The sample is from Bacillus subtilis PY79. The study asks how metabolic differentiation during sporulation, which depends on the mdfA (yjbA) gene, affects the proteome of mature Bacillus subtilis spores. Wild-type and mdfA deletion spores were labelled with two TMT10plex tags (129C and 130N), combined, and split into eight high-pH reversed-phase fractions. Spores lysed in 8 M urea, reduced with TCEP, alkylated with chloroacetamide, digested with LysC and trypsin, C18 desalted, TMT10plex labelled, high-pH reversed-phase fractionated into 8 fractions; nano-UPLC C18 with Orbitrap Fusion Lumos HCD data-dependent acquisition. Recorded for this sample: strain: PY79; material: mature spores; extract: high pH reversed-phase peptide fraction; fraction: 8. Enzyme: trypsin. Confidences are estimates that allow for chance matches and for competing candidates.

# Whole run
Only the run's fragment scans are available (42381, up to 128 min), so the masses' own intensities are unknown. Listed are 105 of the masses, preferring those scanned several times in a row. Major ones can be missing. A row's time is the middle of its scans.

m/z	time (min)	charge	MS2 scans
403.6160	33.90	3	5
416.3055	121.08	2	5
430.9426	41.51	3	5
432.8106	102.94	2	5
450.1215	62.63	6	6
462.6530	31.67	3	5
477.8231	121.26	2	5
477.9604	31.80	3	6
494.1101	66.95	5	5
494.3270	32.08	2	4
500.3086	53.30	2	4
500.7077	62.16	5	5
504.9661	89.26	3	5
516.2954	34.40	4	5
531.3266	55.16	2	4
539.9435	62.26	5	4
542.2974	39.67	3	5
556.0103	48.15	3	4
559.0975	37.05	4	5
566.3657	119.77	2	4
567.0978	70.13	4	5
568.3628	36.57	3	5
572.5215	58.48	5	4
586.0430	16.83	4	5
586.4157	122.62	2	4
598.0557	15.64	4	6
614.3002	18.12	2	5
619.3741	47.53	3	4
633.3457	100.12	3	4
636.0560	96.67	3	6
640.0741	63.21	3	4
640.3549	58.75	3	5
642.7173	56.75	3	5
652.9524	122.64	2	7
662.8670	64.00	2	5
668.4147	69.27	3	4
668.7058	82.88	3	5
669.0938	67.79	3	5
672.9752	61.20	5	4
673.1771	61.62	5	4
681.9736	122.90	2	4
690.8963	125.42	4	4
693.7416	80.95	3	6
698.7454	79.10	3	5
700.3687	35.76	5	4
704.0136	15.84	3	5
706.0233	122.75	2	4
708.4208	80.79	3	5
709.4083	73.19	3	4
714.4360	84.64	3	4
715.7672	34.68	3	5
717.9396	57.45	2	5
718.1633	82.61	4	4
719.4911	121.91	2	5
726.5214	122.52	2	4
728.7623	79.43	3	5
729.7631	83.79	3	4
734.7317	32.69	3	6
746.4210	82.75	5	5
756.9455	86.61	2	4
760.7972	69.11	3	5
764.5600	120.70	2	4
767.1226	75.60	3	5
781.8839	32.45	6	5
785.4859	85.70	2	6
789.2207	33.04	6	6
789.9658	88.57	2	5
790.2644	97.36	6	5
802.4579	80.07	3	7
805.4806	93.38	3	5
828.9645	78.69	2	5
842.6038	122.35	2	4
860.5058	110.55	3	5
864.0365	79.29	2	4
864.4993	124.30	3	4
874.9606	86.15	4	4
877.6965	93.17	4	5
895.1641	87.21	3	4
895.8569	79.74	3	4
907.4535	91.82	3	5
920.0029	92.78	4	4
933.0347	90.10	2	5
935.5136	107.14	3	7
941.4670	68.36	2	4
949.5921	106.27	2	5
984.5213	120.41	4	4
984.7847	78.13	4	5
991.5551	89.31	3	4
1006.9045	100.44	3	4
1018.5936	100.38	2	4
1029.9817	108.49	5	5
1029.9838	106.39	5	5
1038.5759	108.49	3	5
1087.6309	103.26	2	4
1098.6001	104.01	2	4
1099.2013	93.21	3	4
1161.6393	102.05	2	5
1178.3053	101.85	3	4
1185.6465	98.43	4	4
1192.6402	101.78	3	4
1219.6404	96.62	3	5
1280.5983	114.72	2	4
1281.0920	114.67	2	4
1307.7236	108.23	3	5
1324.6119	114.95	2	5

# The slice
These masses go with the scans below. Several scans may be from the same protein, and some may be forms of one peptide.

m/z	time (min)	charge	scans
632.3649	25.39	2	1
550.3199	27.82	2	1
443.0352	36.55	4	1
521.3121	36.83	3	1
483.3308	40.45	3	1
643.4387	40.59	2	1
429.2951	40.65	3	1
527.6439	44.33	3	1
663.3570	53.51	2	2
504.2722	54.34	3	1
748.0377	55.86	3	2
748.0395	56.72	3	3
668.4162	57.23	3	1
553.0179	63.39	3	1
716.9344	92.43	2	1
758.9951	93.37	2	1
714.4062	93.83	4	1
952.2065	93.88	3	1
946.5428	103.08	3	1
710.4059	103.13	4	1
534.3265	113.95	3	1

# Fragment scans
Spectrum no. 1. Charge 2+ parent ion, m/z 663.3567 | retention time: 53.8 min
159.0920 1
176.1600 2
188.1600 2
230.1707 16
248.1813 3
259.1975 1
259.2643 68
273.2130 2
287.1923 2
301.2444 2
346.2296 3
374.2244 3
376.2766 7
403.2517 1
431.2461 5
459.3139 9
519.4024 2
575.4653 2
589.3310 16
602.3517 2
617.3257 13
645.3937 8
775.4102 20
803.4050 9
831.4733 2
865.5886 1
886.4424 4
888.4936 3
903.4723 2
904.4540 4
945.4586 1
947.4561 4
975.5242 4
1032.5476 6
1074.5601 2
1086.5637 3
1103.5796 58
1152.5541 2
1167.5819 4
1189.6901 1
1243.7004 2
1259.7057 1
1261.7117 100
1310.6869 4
Leading candidate: [+229.1629]-GSGWWM[+15.9949]K[+229.1629] - good, 90%
Source protein: Uncharacterized protein YhbB (yhbB, O31589)
What each peak is:
  159.0920 imm. W
  230.1707 whole tag
  259.1975 a1
  287.1923 b1
  346.2296 a2
  374.2244 b2
  376.2766 y1
  403.2517 a3
  431.2461 b3
  459.3139 y2-CH4SO
  589.3310 a4
  617.3257 b4
  645.3937 y3-CH4SO
  775.4102 a5
  803.4050 b5
  831.4733 y4-CH4SO
  886.4424 b6-CH4SO
  888.4936 y5-CH4SO
  975.5242 y6-CH4SO

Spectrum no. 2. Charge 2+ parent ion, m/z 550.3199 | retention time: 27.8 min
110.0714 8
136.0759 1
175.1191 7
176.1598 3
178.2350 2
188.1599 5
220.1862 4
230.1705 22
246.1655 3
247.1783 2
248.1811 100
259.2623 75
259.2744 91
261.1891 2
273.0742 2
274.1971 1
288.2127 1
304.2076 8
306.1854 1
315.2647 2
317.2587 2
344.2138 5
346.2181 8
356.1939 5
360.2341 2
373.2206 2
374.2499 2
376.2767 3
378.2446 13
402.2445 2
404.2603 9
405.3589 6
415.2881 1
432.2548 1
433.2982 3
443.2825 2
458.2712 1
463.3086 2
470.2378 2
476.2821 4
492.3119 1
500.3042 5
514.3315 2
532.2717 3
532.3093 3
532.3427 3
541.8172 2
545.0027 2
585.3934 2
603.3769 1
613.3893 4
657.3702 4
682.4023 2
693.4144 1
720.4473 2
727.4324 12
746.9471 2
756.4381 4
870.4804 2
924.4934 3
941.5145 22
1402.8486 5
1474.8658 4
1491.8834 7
Leading candidate: [+229.1629]-NVGLNPTR - good, 90%
Source protein: 3-phosphoshikimate 1-carboxyvinyltransferase (aroA, P20691)
What each peak is:
  175.1191 y1
  230.1705 whole tag
  344.2138 b1
  356.1939 y3-NH3
  373.2206 y3
  415.2881 a2
  443.2825 b2
  470.2378 y4-NH3
  500.3042 b3
  541.8172 precursor-NH3^2
  585.3934 a4
  613.3893 b4
  657.3702 y6
  727.4324 b5
  756.4381 y7

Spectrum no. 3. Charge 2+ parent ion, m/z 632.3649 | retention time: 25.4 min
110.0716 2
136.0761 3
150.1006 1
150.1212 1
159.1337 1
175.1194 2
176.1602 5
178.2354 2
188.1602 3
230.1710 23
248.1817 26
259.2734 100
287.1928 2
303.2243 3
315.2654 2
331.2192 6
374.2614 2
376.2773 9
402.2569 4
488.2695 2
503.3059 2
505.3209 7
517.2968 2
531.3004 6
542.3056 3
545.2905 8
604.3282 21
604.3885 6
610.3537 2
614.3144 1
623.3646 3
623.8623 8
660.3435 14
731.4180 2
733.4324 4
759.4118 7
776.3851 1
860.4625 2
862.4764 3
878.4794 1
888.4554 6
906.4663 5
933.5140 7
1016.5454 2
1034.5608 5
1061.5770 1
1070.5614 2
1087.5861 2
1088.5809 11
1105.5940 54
Leading candidate: [+229.1629]-TAEEVEK[+229.1629] - firm, 99%
Source protein: Foldase protein PrsA (prsA, P24327)
What each peak is:
  230.1710 whole tag
  303.2243 a1
  331.2192 b1
  374.2614 a2
  376.2773 y1
  402.2569 b2
  503.3059 a3
  505.3209 y2
  531.3004 b3
  604.3885 y3
  623.3646 precursor-H2O^2
  660.3435 b4
  731.4180 a5
  733.4324 y4
  759.4118 b5
  860.4625 a6
  862.4764 y5
  888.4554 b6
  933.5140 y6

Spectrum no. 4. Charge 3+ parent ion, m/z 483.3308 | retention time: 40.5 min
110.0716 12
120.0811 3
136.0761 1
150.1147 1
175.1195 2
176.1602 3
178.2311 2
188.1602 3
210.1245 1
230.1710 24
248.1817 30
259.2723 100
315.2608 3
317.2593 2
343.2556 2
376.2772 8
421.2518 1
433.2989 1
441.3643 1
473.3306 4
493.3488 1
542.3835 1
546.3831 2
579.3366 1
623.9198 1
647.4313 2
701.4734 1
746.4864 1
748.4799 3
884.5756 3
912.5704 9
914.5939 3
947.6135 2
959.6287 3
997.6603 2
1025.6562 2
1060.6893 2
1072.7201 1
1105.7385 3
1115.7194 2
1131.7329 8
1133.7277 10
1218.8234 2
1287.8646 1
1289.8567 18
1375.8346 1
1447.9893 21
Leading candidate: [+229.1629]-LK[+229.1629]TTGIK[+229.1629] - good, 90%
Source protein: DNA polymerase III subunit tau (dnaX, P09122)
What each peak is:
  230.1710 whole tag
  315.2608 a1
  343.2556 b1
  376.2772 y1
  546.3831 y3
  647.4313 y4
  748.4799 y5
  959.6287 b5
  1072.7201 b6
  1105.7385 y6
  1447.9893 precursor

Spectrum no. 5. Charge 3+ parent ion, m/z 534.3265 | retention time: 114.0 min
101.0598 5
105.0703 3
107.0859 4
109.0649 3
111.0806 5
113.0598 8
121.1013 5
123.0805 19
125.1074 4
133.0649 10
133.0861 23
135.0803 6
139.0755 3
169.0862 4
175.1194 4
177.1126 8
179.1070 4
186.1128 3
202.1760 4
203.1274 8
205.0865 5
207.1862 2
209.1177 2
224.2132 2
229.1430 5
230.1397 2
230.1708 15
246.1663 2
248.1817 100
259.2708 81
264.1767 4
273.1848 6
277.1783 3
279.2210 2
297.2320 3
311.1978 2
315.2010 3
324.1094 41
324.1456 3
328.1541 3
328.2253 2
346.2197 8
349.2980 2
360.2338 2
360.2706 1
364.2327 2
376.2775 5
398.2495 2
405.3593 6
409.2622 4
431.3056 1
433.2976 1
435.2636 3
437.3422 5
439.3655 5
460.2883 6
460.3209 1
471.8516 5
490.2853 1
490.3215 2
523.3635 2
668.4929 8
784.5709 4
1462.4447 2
Leading candidate: not identified

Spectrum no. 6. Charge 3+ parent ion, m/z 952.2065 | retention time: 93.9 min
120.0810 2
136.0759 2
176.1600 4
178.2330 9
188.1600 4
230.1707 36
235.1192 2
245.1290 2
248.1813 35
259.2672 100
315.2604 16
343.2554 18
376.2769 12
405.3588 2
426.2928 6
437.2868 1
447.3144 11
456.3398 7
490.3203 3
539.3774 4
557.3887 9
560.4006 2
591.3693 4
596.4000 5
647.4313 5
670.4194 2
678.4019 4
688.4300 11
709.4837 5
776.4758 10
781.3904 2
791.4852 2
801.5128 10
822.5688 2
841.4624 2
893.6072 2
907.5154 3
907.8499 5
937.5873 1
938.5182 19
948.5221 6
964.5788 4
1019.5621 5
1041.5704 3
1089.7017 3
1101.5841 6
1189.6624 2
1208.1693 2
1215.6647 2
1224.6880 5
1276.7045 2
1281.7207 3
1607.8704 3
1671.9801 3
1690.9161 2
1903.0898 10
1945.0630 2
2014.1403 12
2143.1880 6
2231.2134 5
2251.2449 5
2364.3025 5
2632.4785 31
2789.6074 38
Leading candidate: [+229.1629]-LM[+15.9949]LGILAGRPFYSAVAGDESIAK[+229.1629] isolated at M+1 - firm, 98%
Source protein: 3-phosphoshikimate 1-carboxyvinyltransferase (aroA, P20691)
What each peak is:
  120.0810 imm. F
  136.0759 imm. Y
  230.1707 whole tag
  315.2604 a1
  343.2554 b1
  376.2769 y1
  426.2928 b2-CH4SO
  447.3144 y2
  539.3774 b3-CH4SO
  560.4006 y3
  596.4000 b4-CH4SO
  647.4313 y4
  709.4837 b5-CH4SO
  776.4758 y5
  822.5688 b6-CH4SO
  893.6072 b7-CH4SO
  948.5221 y7
  1019.5621 y8
  1189.6624 y10
  1276.7045 y11
  1671.9801 b14-CH4SO
  2014.1403 b18-CH4SO
  2143.1880 b19-CH4SO
  2251.2449 y20
  2364.3025 y21

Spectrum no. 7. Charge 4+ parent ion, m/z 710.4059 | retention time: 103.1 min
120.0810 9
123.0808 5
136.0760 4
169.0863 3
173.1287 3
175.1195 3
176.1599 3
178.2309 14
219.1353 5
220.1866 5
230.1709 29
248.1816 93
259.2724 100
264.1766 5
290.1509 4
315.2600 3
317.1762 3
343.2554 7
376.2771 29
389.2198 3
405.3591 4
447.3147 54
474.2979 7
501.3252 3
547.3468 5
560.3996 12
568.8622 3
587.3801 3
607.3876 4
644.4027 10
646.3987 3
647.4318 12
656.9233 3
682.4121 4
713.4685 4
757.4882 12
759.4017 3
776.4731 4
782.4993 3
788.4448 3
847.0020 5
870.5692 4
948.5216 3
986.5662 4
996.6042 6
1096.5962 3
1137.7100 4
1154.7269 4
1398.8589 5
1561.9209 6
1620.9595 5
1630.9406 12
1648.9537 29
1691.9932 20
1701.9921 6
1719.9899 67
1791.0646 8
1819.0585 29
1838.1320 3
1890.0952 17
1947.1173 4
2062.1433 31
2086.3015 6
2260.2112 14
Leading candidate: [+229.1629]-LMLGILAGRPFYSAVAGDESIAK[+229.1629] isolated at M+1 - firm, 99%
Source protein: 3-phosphoshikimate 1-carboxyvinyltransferase (aroA, P20691)
What each peak is:
  120.0810 imm. F
  136.0760 imm. Y
  230.1709 whole tag
  315.2600 a1
  343.2554 b1
  376.2771 y1
  447.3147 y2
  474.2979 b2
  560.3996 y3
  568.8622 b9-H2O^2
  587.3801 b3
  644.4027 b4
  647.4318 y4
  757.4882 b5
  776.4731 y5
  870.5692 b6
  948.5216 y7
  1137.7100 b9-NH3
  1154.7269 b9
  1398.8589 b11
  1561.9209 b12
  1620.9595 a13
  1630.9406 b13-H2O
  1648.9537 b13
  1691.9932 a14
  1701.9921 b14-H2O
  1719.9899 b14
  1791.0646 a15
  1819.0585 b15
  1890.0952 b16
  1947.1173 b17
  2062.1433 b18
  2260.2112 b20-H2O

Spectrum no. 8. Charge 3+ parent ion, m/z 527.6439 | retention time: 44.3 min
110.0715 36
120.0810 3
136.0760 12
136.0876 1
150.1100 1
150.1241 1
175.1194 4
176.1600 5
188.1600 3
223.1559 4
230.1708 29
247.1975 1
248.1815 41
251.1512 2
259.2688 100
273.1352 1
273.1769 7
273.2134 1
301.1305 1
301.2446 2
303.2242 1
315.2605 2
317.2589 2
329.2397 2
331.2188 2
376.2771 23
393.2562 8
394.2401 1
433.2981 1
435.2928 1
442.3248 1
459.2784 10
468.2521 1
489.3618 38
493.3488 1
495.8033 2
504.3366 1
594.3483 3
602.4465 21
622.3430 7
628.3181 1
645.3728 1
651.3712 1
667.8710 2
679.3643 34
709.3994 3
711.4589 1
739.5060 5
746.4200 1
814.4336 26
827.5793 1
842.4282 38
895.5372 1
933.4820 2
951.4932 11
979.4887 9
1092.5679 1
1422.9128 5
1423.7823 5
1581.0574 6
Leading candidate: [+229.1629]-TQYGYHIIK[+229.1629] - firm, 99%
Source protein: Foldase protein PrsA (prsA, P24327)
What each peak is:
  110.0715 imm. H
  136.0760 imm. Y
  223.1559 HI-CO internal
  230.1708 whole tag
  251.1512 HI internal
  273.1352 YH-CO internal
  301.1305 YH internal
  303.2242 a1
  331.2188 b1
  376.2771 y1
  459.2784 b2
  489.3618 y2
  594.3483 a3
  602.4465 y3
  622.3430 b3
  651.3712 a4
  679.3643 b4
  739.5060 y4
  814.4336 a5
  842.4282 b5
  951.4932 a6
  979.4887 b6
  1092.5679 b7

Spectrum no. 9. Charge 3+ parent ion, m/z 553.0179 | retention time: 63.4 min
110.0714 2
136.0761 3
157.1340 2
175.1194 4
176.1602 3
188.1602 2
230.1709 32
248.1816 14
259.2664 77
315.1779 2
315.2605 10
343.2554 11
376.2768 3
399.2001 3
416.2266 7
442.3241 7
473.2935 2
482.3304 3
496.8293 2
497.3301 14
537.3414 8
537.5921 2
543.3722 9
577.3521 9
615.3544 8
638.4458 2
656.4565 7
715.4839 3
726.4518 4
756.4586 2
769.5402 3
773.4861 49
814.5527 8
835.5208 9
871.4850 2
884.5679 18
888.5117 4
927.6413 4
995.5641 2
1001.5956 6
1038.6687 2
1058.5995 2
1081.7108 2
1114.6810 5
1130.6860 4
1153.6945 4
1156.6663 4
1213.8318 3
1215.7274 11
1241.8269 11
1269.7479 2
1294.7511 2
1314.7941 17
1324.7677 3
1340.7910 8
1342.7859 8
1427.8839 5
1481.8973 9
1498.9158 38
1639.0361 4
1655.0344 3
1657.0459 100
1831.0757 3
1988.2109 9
Leading candidate: [+229.1629]-IVTLLDK[+229.1629]PSGR - firm, 99%
Source protein: Hypoxanthine-guanine phosphoribosyltransferase (hprT, P37472)
What each peak is:
  175.1194 y1
  230.1709 whole tag
  315.2605 a1
  343.2554 b1
  399.2001 y4-NH3
  416.2266 y4
  442.3241 b2
  543.3722 b3
  638.4458 b4-H2O
  656.4565 b4
  756.4586 y5-NH3
  769.5402 b5
  773.4861 y5
  871.4850 y6-NH3
  884.5679 b6
  888.5117 y6
  1001.5956 y7
  1114.6810 y8
  1213.8318 a7
  1215.7274 y9
  1241.8269 b7
  1314.7941 y10
  1657.0459 precursor

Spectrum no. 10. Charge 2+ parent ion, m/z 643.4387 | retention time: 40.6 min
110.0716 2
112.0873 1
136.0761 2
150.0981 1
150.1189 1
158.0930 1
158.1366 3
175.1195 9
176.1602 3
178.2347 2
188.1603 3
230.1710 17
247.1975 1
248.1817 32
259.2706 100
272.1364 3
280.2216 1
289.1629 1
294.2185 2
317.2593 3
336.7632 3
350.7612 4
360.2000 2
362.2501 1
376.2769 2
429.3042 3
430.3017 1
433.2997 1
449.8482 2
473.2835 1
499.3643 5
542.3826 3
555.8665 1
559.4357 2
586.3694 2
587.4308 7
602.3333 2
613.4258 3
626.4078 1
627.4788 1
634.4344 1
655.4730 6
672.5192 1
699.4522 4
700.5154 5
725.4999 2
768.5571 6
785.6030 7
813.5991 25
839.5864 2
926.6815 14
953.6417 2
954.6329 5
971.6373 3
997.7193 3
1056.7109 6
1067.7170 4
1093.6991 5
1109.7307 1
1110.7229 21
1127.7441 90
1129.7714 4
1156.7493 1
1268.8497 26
Leading candidate: [+229.1629]-K[+229.1629]LLIANR - firm, 99%
Source protein: Biotin carboxylase 1 (accC1, P49787)
What each peak is:
  112.0873 imm. R-NH3
  158.0930 y1-NH3
  175.1195 y1
  230.1710 whole tag
  272.1364 y2-NH3
  289.1629 y2
  360.2000 y3
  473.2835 y4
  499.3643 b5^2
  559.4357 a1
  586.3694 y5
  587.4308 b1
  634.4344 precursor-H2O^2
  672.5192 a2
  699.4522 y6
  700.5154 b2
  785.6030 a3
  813.5991 b3
  926.6815 b4
  997.7193 b5

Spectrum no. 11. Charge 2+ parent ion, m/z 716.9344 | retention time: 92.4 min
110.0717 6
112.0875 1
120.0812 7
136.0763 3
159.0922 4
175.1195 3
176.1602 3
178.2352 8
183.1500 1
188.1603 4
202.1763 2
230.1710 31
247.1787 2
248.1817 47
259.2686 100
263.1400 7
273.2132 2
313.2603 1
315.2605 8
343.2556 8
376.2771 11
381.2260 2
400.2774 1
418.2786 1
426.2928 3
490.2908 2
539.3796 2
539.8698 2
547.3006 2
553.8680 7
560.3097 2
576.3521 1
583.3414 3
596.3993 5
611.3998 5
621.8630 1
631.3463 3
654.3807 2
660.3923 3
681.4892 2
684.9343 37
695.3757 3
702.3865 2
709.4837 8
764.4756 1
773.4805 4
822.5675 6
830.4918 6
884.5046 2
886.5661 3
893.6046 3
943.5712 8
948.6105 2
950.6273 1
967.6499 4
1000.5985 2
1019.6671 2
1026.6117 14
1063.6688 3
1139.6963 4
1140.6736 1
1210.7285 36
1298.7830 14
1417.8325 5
Leading candidate: [+229.1629]-LM[+15.9949]LGILAGRPF - fair, 70%
Source protein: 3-phosphoshikimate 1-carboxyvinyltransferase (aroA, P20691), if the peptide is right
What each peak is:
  112.0875 imm. R-NH3
  120.0812 imm. F
  230.1710 whole tag
  263.1400 y2
  315.2605 a1
  343.2556 b1
  426.2928 b2-CH4SO
  490.2908 b2
  539.3796 b3-CH4SO
  547.3006 y5
  596.3993 b4-CH4SO
  660.3923 b4
  684.9343 precursor-CH4SO^2
  709.4837 b5-CH4SO
  773.4805 b5
  822.5675 b6-CH4SO
  830.4918 y8
  886.5661 b6
  893.6046 b7-CH4SO
  943.5712 y9
  950.6273 b8-CH4SO
  1026.6117 y10-CH4SO

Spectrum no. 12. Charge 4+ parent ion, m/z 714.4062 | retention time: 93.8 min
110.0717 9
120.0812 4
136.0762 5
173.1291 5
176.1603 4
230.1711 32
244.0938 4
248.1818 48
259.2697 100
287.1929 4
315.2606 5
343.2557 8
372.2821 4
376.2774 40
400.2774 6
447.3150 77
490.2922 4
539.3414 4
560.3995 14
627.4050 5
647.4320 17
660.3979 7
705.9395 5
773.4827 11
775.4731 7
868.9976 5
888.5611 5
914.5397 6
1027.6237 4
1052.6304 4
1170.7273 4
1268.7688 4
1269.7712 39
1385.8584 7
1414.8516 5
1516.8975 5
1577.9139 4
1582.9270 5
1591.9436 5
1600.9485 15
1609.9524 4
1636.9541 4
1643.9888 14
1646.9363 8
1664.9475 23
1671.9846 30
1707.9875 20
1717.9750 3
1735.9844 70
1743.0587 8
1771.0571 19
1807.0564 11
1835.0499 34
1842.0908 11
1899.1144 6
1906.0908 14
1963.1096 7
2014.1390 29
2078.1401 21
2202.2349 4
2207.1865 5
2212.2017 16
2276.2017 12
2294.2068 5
Leading candidate: [+229.1629]-LM[+15.9949]LGILAGRPFYSAVAGDESIAK[+229.1629] isolated at M+1 - firm, 99%
Source protein: 3-phosphoshikimate 1-carboxyvinyltransferase (aroA, P20691)
What each peak is:
  120.0812 imm. F
  136.0762 imm. Y
  230.1711 whole tag
  244.0938 AGD internal
  315.2606 a1
  343.2557 b1
  376.2774 y1
  447.3150 y2
  490.2922 b2
  560.3995 y3
  647.4320 y4
  660.3979 b4
  773.4827 b5
  1170.7273 b9
  1414.8516 b11
  1577.9139 b12
  1600.9485 b13-CH4SO
  1636.9541 a13
  1646.9363 b13-H2O
  1664.9475 b13
  1671.9846 b14-CH4SO
  1707.9875 a14
  1717.9750 b14-H2O
  1735.9844 b14
  1771.0571 b15-CH4SO
  1807.0564 a15
  1835.0499 b15
  1842.0908 b16-CH4SO
  1899.1144 b17-CH4SO
  1906.0908 b16
  1963.1096 b17
  2014.1390 b18-CH4SO
  2078.1401 b18
  2207.1865 b19
  2276.2017 b20-H2O
  2294.2068 b20

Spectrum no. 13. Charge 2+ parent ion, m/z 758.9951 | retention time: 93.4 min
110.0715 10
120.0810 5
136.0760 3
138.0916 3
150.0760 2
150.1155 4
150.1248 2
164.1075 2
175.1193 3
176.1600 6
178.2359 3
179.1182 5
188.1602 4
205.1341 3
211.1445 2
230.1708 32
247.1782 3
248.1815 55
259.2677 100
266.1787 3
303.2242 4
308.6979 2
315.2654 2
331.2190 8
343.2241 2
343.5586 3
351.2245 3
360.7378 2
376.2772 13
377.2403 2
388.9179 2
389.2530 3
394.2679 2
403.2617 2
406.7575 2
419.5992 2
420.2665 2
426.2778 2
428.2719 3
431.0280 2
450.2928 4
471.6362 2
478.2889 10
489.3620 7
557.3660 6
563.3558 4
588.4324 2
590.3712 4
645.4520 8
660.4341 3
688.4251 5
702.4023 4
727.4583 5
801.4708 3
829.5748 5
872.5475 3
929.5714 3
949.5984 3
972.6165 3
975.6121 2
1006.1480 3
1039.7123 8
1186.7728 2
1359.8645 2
Leading candidate: [+229.1629]-TFPLAIGVLK[+229.1629] - firm, 99%
Source protein: Hypoxanthine-guanine phosphoribosyltransferase (hprT, P37472)
What each peak is:
  120.0810 imm. F
  230.1708 whole tag
  303.2242 a1
  331.2190 b1
  376.2772 y1
  450.2928 a2
  478.2889 b2
  489.3620 y2
  588.4324 y3
  645.4520 y4
  660.4341 a4
  688.4251 b4
  829.5748 y6
  872.5475 b6
  929.5714 b7
  1039.7123 y8
  1186.7728 y9

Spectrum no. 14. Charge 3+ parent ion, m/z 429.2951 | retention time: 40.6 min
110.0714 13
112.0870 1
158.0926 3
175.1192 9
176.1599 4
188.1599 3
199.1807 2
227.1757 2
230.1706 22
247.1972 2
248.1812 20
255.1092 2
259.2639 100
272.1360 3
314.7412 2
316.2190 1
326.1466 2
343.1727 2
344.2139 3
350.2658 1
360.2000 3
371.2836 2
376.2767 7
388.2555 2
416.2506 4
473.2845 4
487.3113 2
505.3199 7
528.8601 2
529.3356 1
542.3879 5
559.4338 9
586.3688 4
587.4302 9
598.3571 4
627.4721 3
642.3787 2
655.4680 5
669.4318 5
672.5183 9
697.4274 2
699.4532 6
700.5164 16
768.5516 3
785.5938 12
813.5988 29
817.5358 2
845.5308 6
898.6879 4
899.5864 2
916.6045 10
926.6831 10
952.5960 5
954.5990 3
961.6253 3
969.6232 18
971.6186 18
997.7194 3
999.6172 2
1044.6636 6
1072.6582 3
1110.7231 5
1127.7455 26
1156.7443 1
The same neutral mass as scan 10, in a different charge state and at about the same time. Recurring here: scan 10's b3, b4, b5, y1, y3, y4, y5 and y6.
Leading candidate: [+229.1629]-K[+229.1629]LLIANR - firm, 99%
Source protein: Biotin carboxylase 1 (accC1, P49787)
What each peak is:
  112.0870 imm. R-NH3
  158.0926 y1-NH3
  175.1192 y1
  230.1706 whole tag
  272.1360 y2-NH3
  343.1727 y3-NH3
  360.2000 y3
  473.2845 y4
  559.4338 a1
  586.3688 y5
  587.4302 b1
  672.5183 a2
  699.4532 y6
  700.5164 b2
  813.5988 b3
  898.6879 a4
  926.6831 b4
  997.7194 b5

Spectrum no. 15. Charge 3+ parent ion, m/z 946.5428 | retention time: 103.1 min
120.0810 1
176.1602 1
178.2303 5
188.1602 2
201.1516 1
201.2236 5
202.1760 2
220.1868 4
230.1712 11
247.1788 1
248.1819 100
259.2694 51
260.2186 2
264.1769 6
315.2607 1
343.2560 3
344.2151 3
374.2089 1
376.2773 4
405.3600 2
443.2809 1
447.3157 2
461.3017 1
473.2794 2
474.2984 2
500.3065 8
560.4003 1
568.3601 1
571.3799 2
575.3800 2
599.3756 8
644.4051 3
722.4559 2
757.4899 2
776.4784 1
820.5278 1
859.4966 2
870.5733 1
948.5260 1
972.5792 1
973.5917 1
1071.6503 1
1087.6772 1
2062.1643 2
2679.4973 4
Leading candidate: [+229.1629]-LMLGILAGRPFYSAVAGDESIAK[+229.1629] - good, 90%
Source protein: 3-phosphoshikimate 1-carboxyvinyltransferase (aroA, P20691)
What each peak is:
  120.0810 imm. F
  230.1712 whole tag
  315.2607 a1
  343.2560 b1
  376.2773 y1
  447.3157 y2
  474.2984 b2
  560.4003 y3
  644.4051 b4
  757.4899 b5
  776.4784 y5
  870.5733 b6
  948.5260 y7
  2062.1643 b18

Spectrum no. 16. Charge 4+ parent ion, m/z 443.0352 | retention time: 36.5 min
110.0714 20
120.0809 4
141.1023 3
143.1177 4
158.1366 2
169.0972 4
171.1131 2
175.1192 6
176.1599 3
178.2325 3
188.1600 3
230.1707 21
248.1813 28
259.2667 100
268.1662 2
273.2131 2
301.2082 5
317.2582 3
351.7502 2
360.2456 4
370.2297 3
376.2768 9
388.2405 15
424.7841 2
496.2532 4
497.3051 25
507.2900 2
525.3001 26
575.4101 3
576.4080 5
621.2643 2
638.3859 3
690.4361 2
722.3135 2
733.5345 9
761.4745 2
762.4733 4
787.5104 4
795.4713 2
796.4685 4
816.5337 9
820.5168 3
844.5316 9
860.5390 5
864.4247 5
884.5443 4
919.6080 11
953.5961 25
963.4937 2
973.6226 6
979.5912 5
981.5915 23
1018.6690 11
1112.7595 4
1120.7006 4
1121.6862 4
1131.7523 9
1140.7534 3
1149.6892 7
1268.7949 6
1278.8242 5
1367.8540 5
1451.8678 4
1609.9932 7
Leading candidate: [+229.1629]-ASHILVADK[+229.1629]K[+229.1629] - firm, 99%
Source protein: Foldase protein PrsA (prsA, P24327)
What each peak is:
  110.0714 imm. H
  230.1707 whole tag
  273.2131 a1
  301.2082 b1
  360.2456 a2
  370.2297 b2-H2O
  376.2768 y1
  388.2405 b2
  424.7841 y3^2
  497.3051 a3
  507.2900 b3-H2O
  525.3001 b3
  638.3859 b4
  733.5345 y2
  919.6080 y4
  1018.6690 y5
  1131.7523 y6

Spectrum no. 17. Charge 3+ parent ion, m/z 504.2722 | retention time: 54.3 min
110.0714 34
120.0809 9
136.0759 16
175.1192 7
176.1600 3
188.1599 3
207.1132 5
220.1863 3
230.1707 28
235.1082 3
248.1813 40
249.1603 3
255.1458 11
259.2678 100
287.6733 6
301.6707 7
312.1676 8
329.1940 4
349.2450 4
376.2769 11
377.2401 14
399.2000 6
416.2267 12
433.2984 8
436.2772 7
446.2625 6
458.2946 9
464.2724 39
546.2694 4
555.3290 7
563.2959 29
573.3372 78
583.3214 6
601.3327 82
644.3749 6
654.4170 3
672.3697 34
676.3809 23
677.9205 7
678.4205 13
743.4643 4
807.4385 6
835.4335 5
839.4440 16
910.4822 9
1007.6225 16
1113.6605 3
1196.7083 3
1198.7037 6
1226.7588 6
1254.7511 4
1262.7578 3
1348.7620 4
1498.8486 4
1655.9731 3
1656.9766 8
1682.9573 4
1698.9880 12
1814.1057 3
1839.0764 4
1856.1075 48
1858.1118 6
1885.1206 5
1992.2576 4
Leading candidate: [+229.1629]-FSHAYLFSGPR - firm, 99%
Source protein: DNA polymerase III subunit tau (dnaX, P09122)
What each peak is:
  110.0714 imm. H
  120.0809 imm. F
  136.0759 imm. Y
  175.1192 y1
  207.1132 AY-CO internal
  230.1707 whole tag
  235.1082 AY internal
  255.1458 y2-NH3
  312.1676 y3-NH3
  329.1940 y3
  349.2450 a1
  377.2401 b1
  399.2000 y4-NH3
  416.2267 y4
  436.2772 a2
  446.2625 b2-H2O
  464.2724 b2
  546.2694 y5-NH3
  563.2959 y5
  573.3372 a3
  583.3214 b3-H2O
  601.3327 b3
  644.3749 a4
  672.3697 b4
  676.3809 y6
  807.4385 a5
  835.4335 b5
  839.4440 y7
  910.4822 y8

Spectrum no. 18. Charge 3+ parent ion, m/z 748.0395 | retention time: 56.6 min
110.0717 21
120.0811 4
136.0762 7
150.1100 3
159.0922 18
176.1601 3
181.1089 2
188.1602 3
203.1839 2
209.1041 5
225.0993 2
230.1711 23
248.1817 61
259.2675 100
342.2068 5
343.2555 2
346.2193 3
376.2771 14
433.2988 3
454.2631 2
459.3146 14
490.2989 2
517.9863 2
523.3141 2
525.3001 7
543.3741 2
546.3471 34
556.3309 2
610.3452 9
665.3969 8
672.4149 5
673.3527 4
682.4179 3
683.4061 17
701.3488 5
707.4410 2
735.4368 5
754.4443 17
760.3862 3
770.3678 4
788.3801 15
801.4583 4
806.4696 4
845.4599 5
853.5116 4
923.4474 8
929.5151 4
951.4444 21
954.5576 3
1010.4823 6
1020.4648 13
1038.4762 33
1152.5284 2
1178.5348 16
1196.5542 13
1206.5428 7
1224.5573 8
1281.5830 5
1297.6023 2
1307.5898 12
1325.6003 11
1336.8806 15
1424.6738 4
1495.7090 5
Leading candidate: [+229.1629]-Q[-17.0265]SSWSYSWTVAHSM[+15.9949]K[+229.1629] - fair, 70%
Source protein: Uncharacterized protein YhbB (yhbB, O31589), if the peptide is right
What each peak is:
  110.0717 imm. H
  136.0762 imm. Y
  159.0922 imm. W
  230.1711 whole tag
  376.2771 y1
  459.3146 y2-CH4SO
  523.3141 y2
  546.3471 y3-CH4SO
  610.3452 y3
  673.3527 a4
  683.4061 y4-CH4SO
  701.3488 b4
  754.4443 y5-CH4SO
  760.3862 a5
  770.3678 b5-H2O
  788.3801 b5
  853.5116 y6-CH4SO
  923.4474 a6
  951.4444 b6
  954.5576 y7-CH4SO
  1010.4823 a7
  1020.4648 b7-H2O
  1038.4762 b7
  1196.5542 a8
  1206.5428 b8-H2O
  1224.5573 b8
  1297.6023 a9
  1307.5898 b9-H2O
  1325.6003 b9
  1424.6738 b10
  1495.7090 b11

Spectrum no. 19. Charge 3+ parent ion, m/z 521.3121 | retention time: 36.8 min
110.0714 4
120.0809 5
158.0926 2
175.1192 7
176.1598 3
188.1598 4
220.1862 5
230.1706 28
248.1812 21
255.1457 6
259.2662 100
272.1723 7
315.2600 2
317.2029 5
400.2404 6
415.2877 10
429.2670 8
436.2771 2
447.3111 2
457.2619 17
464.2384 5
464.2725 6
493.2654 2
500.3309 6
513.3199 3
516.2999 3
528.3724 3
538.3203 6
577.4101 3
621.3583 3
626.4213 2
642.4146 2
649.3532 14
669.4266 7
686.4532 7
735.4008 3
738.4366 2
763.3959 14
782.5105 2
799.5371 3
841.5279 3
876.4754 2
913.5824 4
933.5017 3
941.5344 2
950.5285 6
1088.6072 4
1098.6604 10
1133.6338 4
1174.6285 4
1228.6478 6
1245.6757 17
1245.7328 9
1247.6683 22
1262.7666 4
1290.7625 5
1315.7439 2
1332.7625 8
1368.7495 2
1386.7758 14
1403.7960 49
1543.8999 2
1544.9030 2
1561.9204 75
Leading candidate: [+229.1629]-SFGQNIGK[+229.1629]PR - firm, 99%
Source protein: Putative cytochrome bd menaquinol oxidase subunit II (ythB, O34505)
What each peak is:
  120.0809 imm. F
  158.0926 y1-NH3
  175.1192 y1
  230.1706 whole tag
  255.1457 y2-NH3
  272.1723 y2
  317.2029 b1
  436.2771 a2
  464.2725 b2
  528.3724 IGK[+229.1629] internal
  621.3583 a4
  642.4146 NIGK[+229.1629] internal
  649.3532 b4
  669.4266 y4-NH3
  686.4532 y4
  735.4008 a5
  763.3959 b5
  782.5105 y5-NH3
  799.5371 y5
  876.4754 b6
  913.5824 y6
  933.5017 b7
  1098.6604 y8
  1245.7328 y9
  1262.7666 a8
  1290.7625 b8
  1561.9204 precursor

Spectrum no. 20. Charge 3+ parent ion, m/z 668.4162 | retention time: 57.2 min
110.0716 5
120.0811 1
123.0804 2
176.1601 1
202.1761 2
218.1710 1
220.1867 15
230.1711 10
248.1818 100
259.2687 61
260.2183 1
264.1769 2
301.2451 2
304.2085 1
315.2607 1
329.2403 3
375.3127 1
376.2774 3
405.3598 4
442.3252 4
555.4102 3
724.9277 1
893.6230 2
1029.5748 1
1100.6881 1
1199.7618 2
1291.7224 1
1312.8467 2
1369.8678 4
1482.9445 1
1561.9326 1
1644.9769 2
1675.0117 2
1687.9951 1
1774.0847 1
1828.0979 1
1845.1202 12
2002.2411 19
Leading candidate: [+229.1629]-VLISEEEIQK[+229.1629]K[+229.1629] - good, 90%
Source protein: Hypoxanthine-guanine phosphoribosyltransferase (hprT, P37472)
What each peak is:
  230.1711 whole tag
  301.2451 a1
  329.2403 b1
  376.2774 y1
  442.3252 b2
  555.4102 b3
  724.9277 y8^2
  1029.5748 b7
  1561.9326 y9
  1675.0117 y10

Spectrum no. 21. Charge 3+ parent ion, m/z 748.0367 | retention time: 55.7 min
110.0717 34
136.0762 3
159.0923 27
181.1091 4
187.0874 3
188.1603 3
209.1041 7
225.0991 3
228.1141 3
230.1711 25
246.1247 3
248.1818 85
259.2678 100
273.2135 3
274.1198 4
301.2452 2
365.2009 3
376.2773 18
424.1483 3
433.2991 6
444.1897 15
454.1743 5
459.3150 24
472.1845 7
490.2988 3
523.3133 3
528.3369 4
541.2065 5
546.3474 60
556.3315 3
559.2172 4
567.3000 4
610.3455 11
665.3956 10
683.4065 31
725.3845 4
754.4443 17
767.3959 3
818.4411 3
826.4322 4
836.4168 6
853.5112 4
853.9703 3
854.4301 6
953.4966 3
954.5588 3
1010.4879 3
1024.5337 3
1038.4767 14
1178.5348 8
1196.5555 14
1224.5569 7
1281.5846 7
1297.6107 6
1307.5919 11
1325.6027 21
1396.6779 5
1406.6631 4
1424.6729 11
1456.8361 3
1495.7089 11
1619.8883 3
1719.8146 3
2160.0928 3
Leading candidate: [+229.1629]-Q[-17.0265]SSWSYSWTVAHSM[+15.9949]K[+229.1629] - fair, 65%
Source protein: Uncharacterized protein YhbB (yhbB, O31589), if the peptide is right
What each peak is:
  110.0717 imm. H
  136.0762 imm. Y
  159.0923 imm. W
  230.1711 whole tag
  365.2009 y4-H2O^2
  376.2773 y1
  459.3150 y2-CH4SO
  523.3133 y2
  546.3474 y3-CH4SO
  610.3455 y3
  683.4065 y4-CH4SO
  754.4443 y5-CH4SO
  818.4411 y5
  853.5112 y6-CH4SO
  954.5588 y7-CH4SO
  1010.4879 a7
  1038.4767 b7
  1196.5555 a8
  1224.5569 b8
  1297.6107 a9
  1307.5919 b9-H2O
  1325.6027 b9
  1396.6779 a10
  1406.6631 b10-H2O
  1424.6729 b10
  1495.7089 b11
  1719.8146 b13

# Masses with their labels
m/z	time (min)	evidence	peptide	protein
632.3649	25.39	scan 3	[+229.1629]-TAEEVEK[+229.1629]	prsA
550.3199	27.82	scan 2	[+229.1629]-NVGLNPTR	aroA
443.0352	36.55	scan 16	[+229.1629]-ASHILVADK[+229.1629]K[+229.1629]	prsA
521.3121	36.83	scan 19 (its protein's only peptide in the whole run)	[+229.1629]-SFGQNIGK[+229.1629]PR	ythB (rests on one peptide)
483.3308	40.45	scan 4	[+229.1629]-LK[+229.1629]TTGIK[+229.1629]	dnaX
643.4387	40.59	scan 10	[+229.1629]-K[+229.1629]LLIANR	accC1
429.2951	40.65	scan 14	[+229.1629]-K[+229.1629]LLIANR	accC1
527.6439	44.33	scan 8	[+229.1629]-TQYGYHIIK[+229.1629]	prsA
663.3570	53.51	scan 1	[+229.1629]-GSGWWM[+15.9949]K[+229.1629]	yhbB
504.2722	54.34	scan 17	[+229.1629]-FSHAYLFSGPR	dnaX
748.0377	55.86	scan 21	[+229.1629]-Q[-17.0265]SSWSYSWTVAHSM[+15.9949]K[+229.1629] (uncertain)	yhbB, if the peptide is right
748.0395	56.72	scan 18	[+229.1629]-Q[-17.0265]SSWSYSWTVAHSM[+15.9949]K[+229.1629] (uncertain)	yhbB, if the peptide is right
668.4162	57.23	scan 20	[+229.1629]-VLISEEEIQK[+229.1629]K[+229.1629]	hprT
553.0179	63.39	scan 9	[+229.1629]-IVTLLDK[+229.1629]PSGR	hprT
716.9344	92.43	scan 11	[+229.1629]-LM[+15.9949]LGILAGRPF (uncertain)	aroA, if the peptide is right
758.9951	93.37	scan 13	[+229.1629]-TFPLAIGVLK[+229.1629]	hprT
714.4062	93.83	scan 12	[+229.1629]-LM[+15.9949]LGILAGRPFYSAVAGDESIAK[+229.1629] isolated at M+1	aroA
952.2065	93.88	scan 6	[+229.1629]-LM[+15.9949]LGILAGRPFYSAVAGDESIAK[+229.1629] isolated at M+1	aroA
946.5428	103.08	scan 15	[+229.1629]-LMLGILAGRPFYSAVAGDESIAK[+229.1629]	aroA
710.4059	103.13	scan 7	[+229.1629]-LMLGILAGRPFYSAVAGDESIAK[+229.1629] isolated at M+1	aroA
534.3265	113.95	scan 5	unknown	-

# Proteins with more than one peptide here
- Scans 2, 6, 7, 12 and 15: 2 peptides of 3-phosphoshikimate 1-carboxyvinyltransferase (aroA, P20691). These scans cover residues 96-118 and 253-260 of its 428 residues. Scan 11 may belong here too.
- Scans 3, 8 and 16: 3 peptides of Foldase protein PrsA (prsA, P24327). These scans cover residues 139-155 and 213-221 of its 292 residues.
- Scans 4 and 17: 2 peptides of DNA polymerase III subunit tau (dnaX, P09122). These scans cover residues 37-47 and 388-394 of its 563 residues.
- Scans 9, 13 and 20: 3 peptides of Hypoxanthine-guanine phosphoribosyltransferase (hprT, P37472). These scans cover residues 9-19, 34-43 and 125-135 of its 180 residues.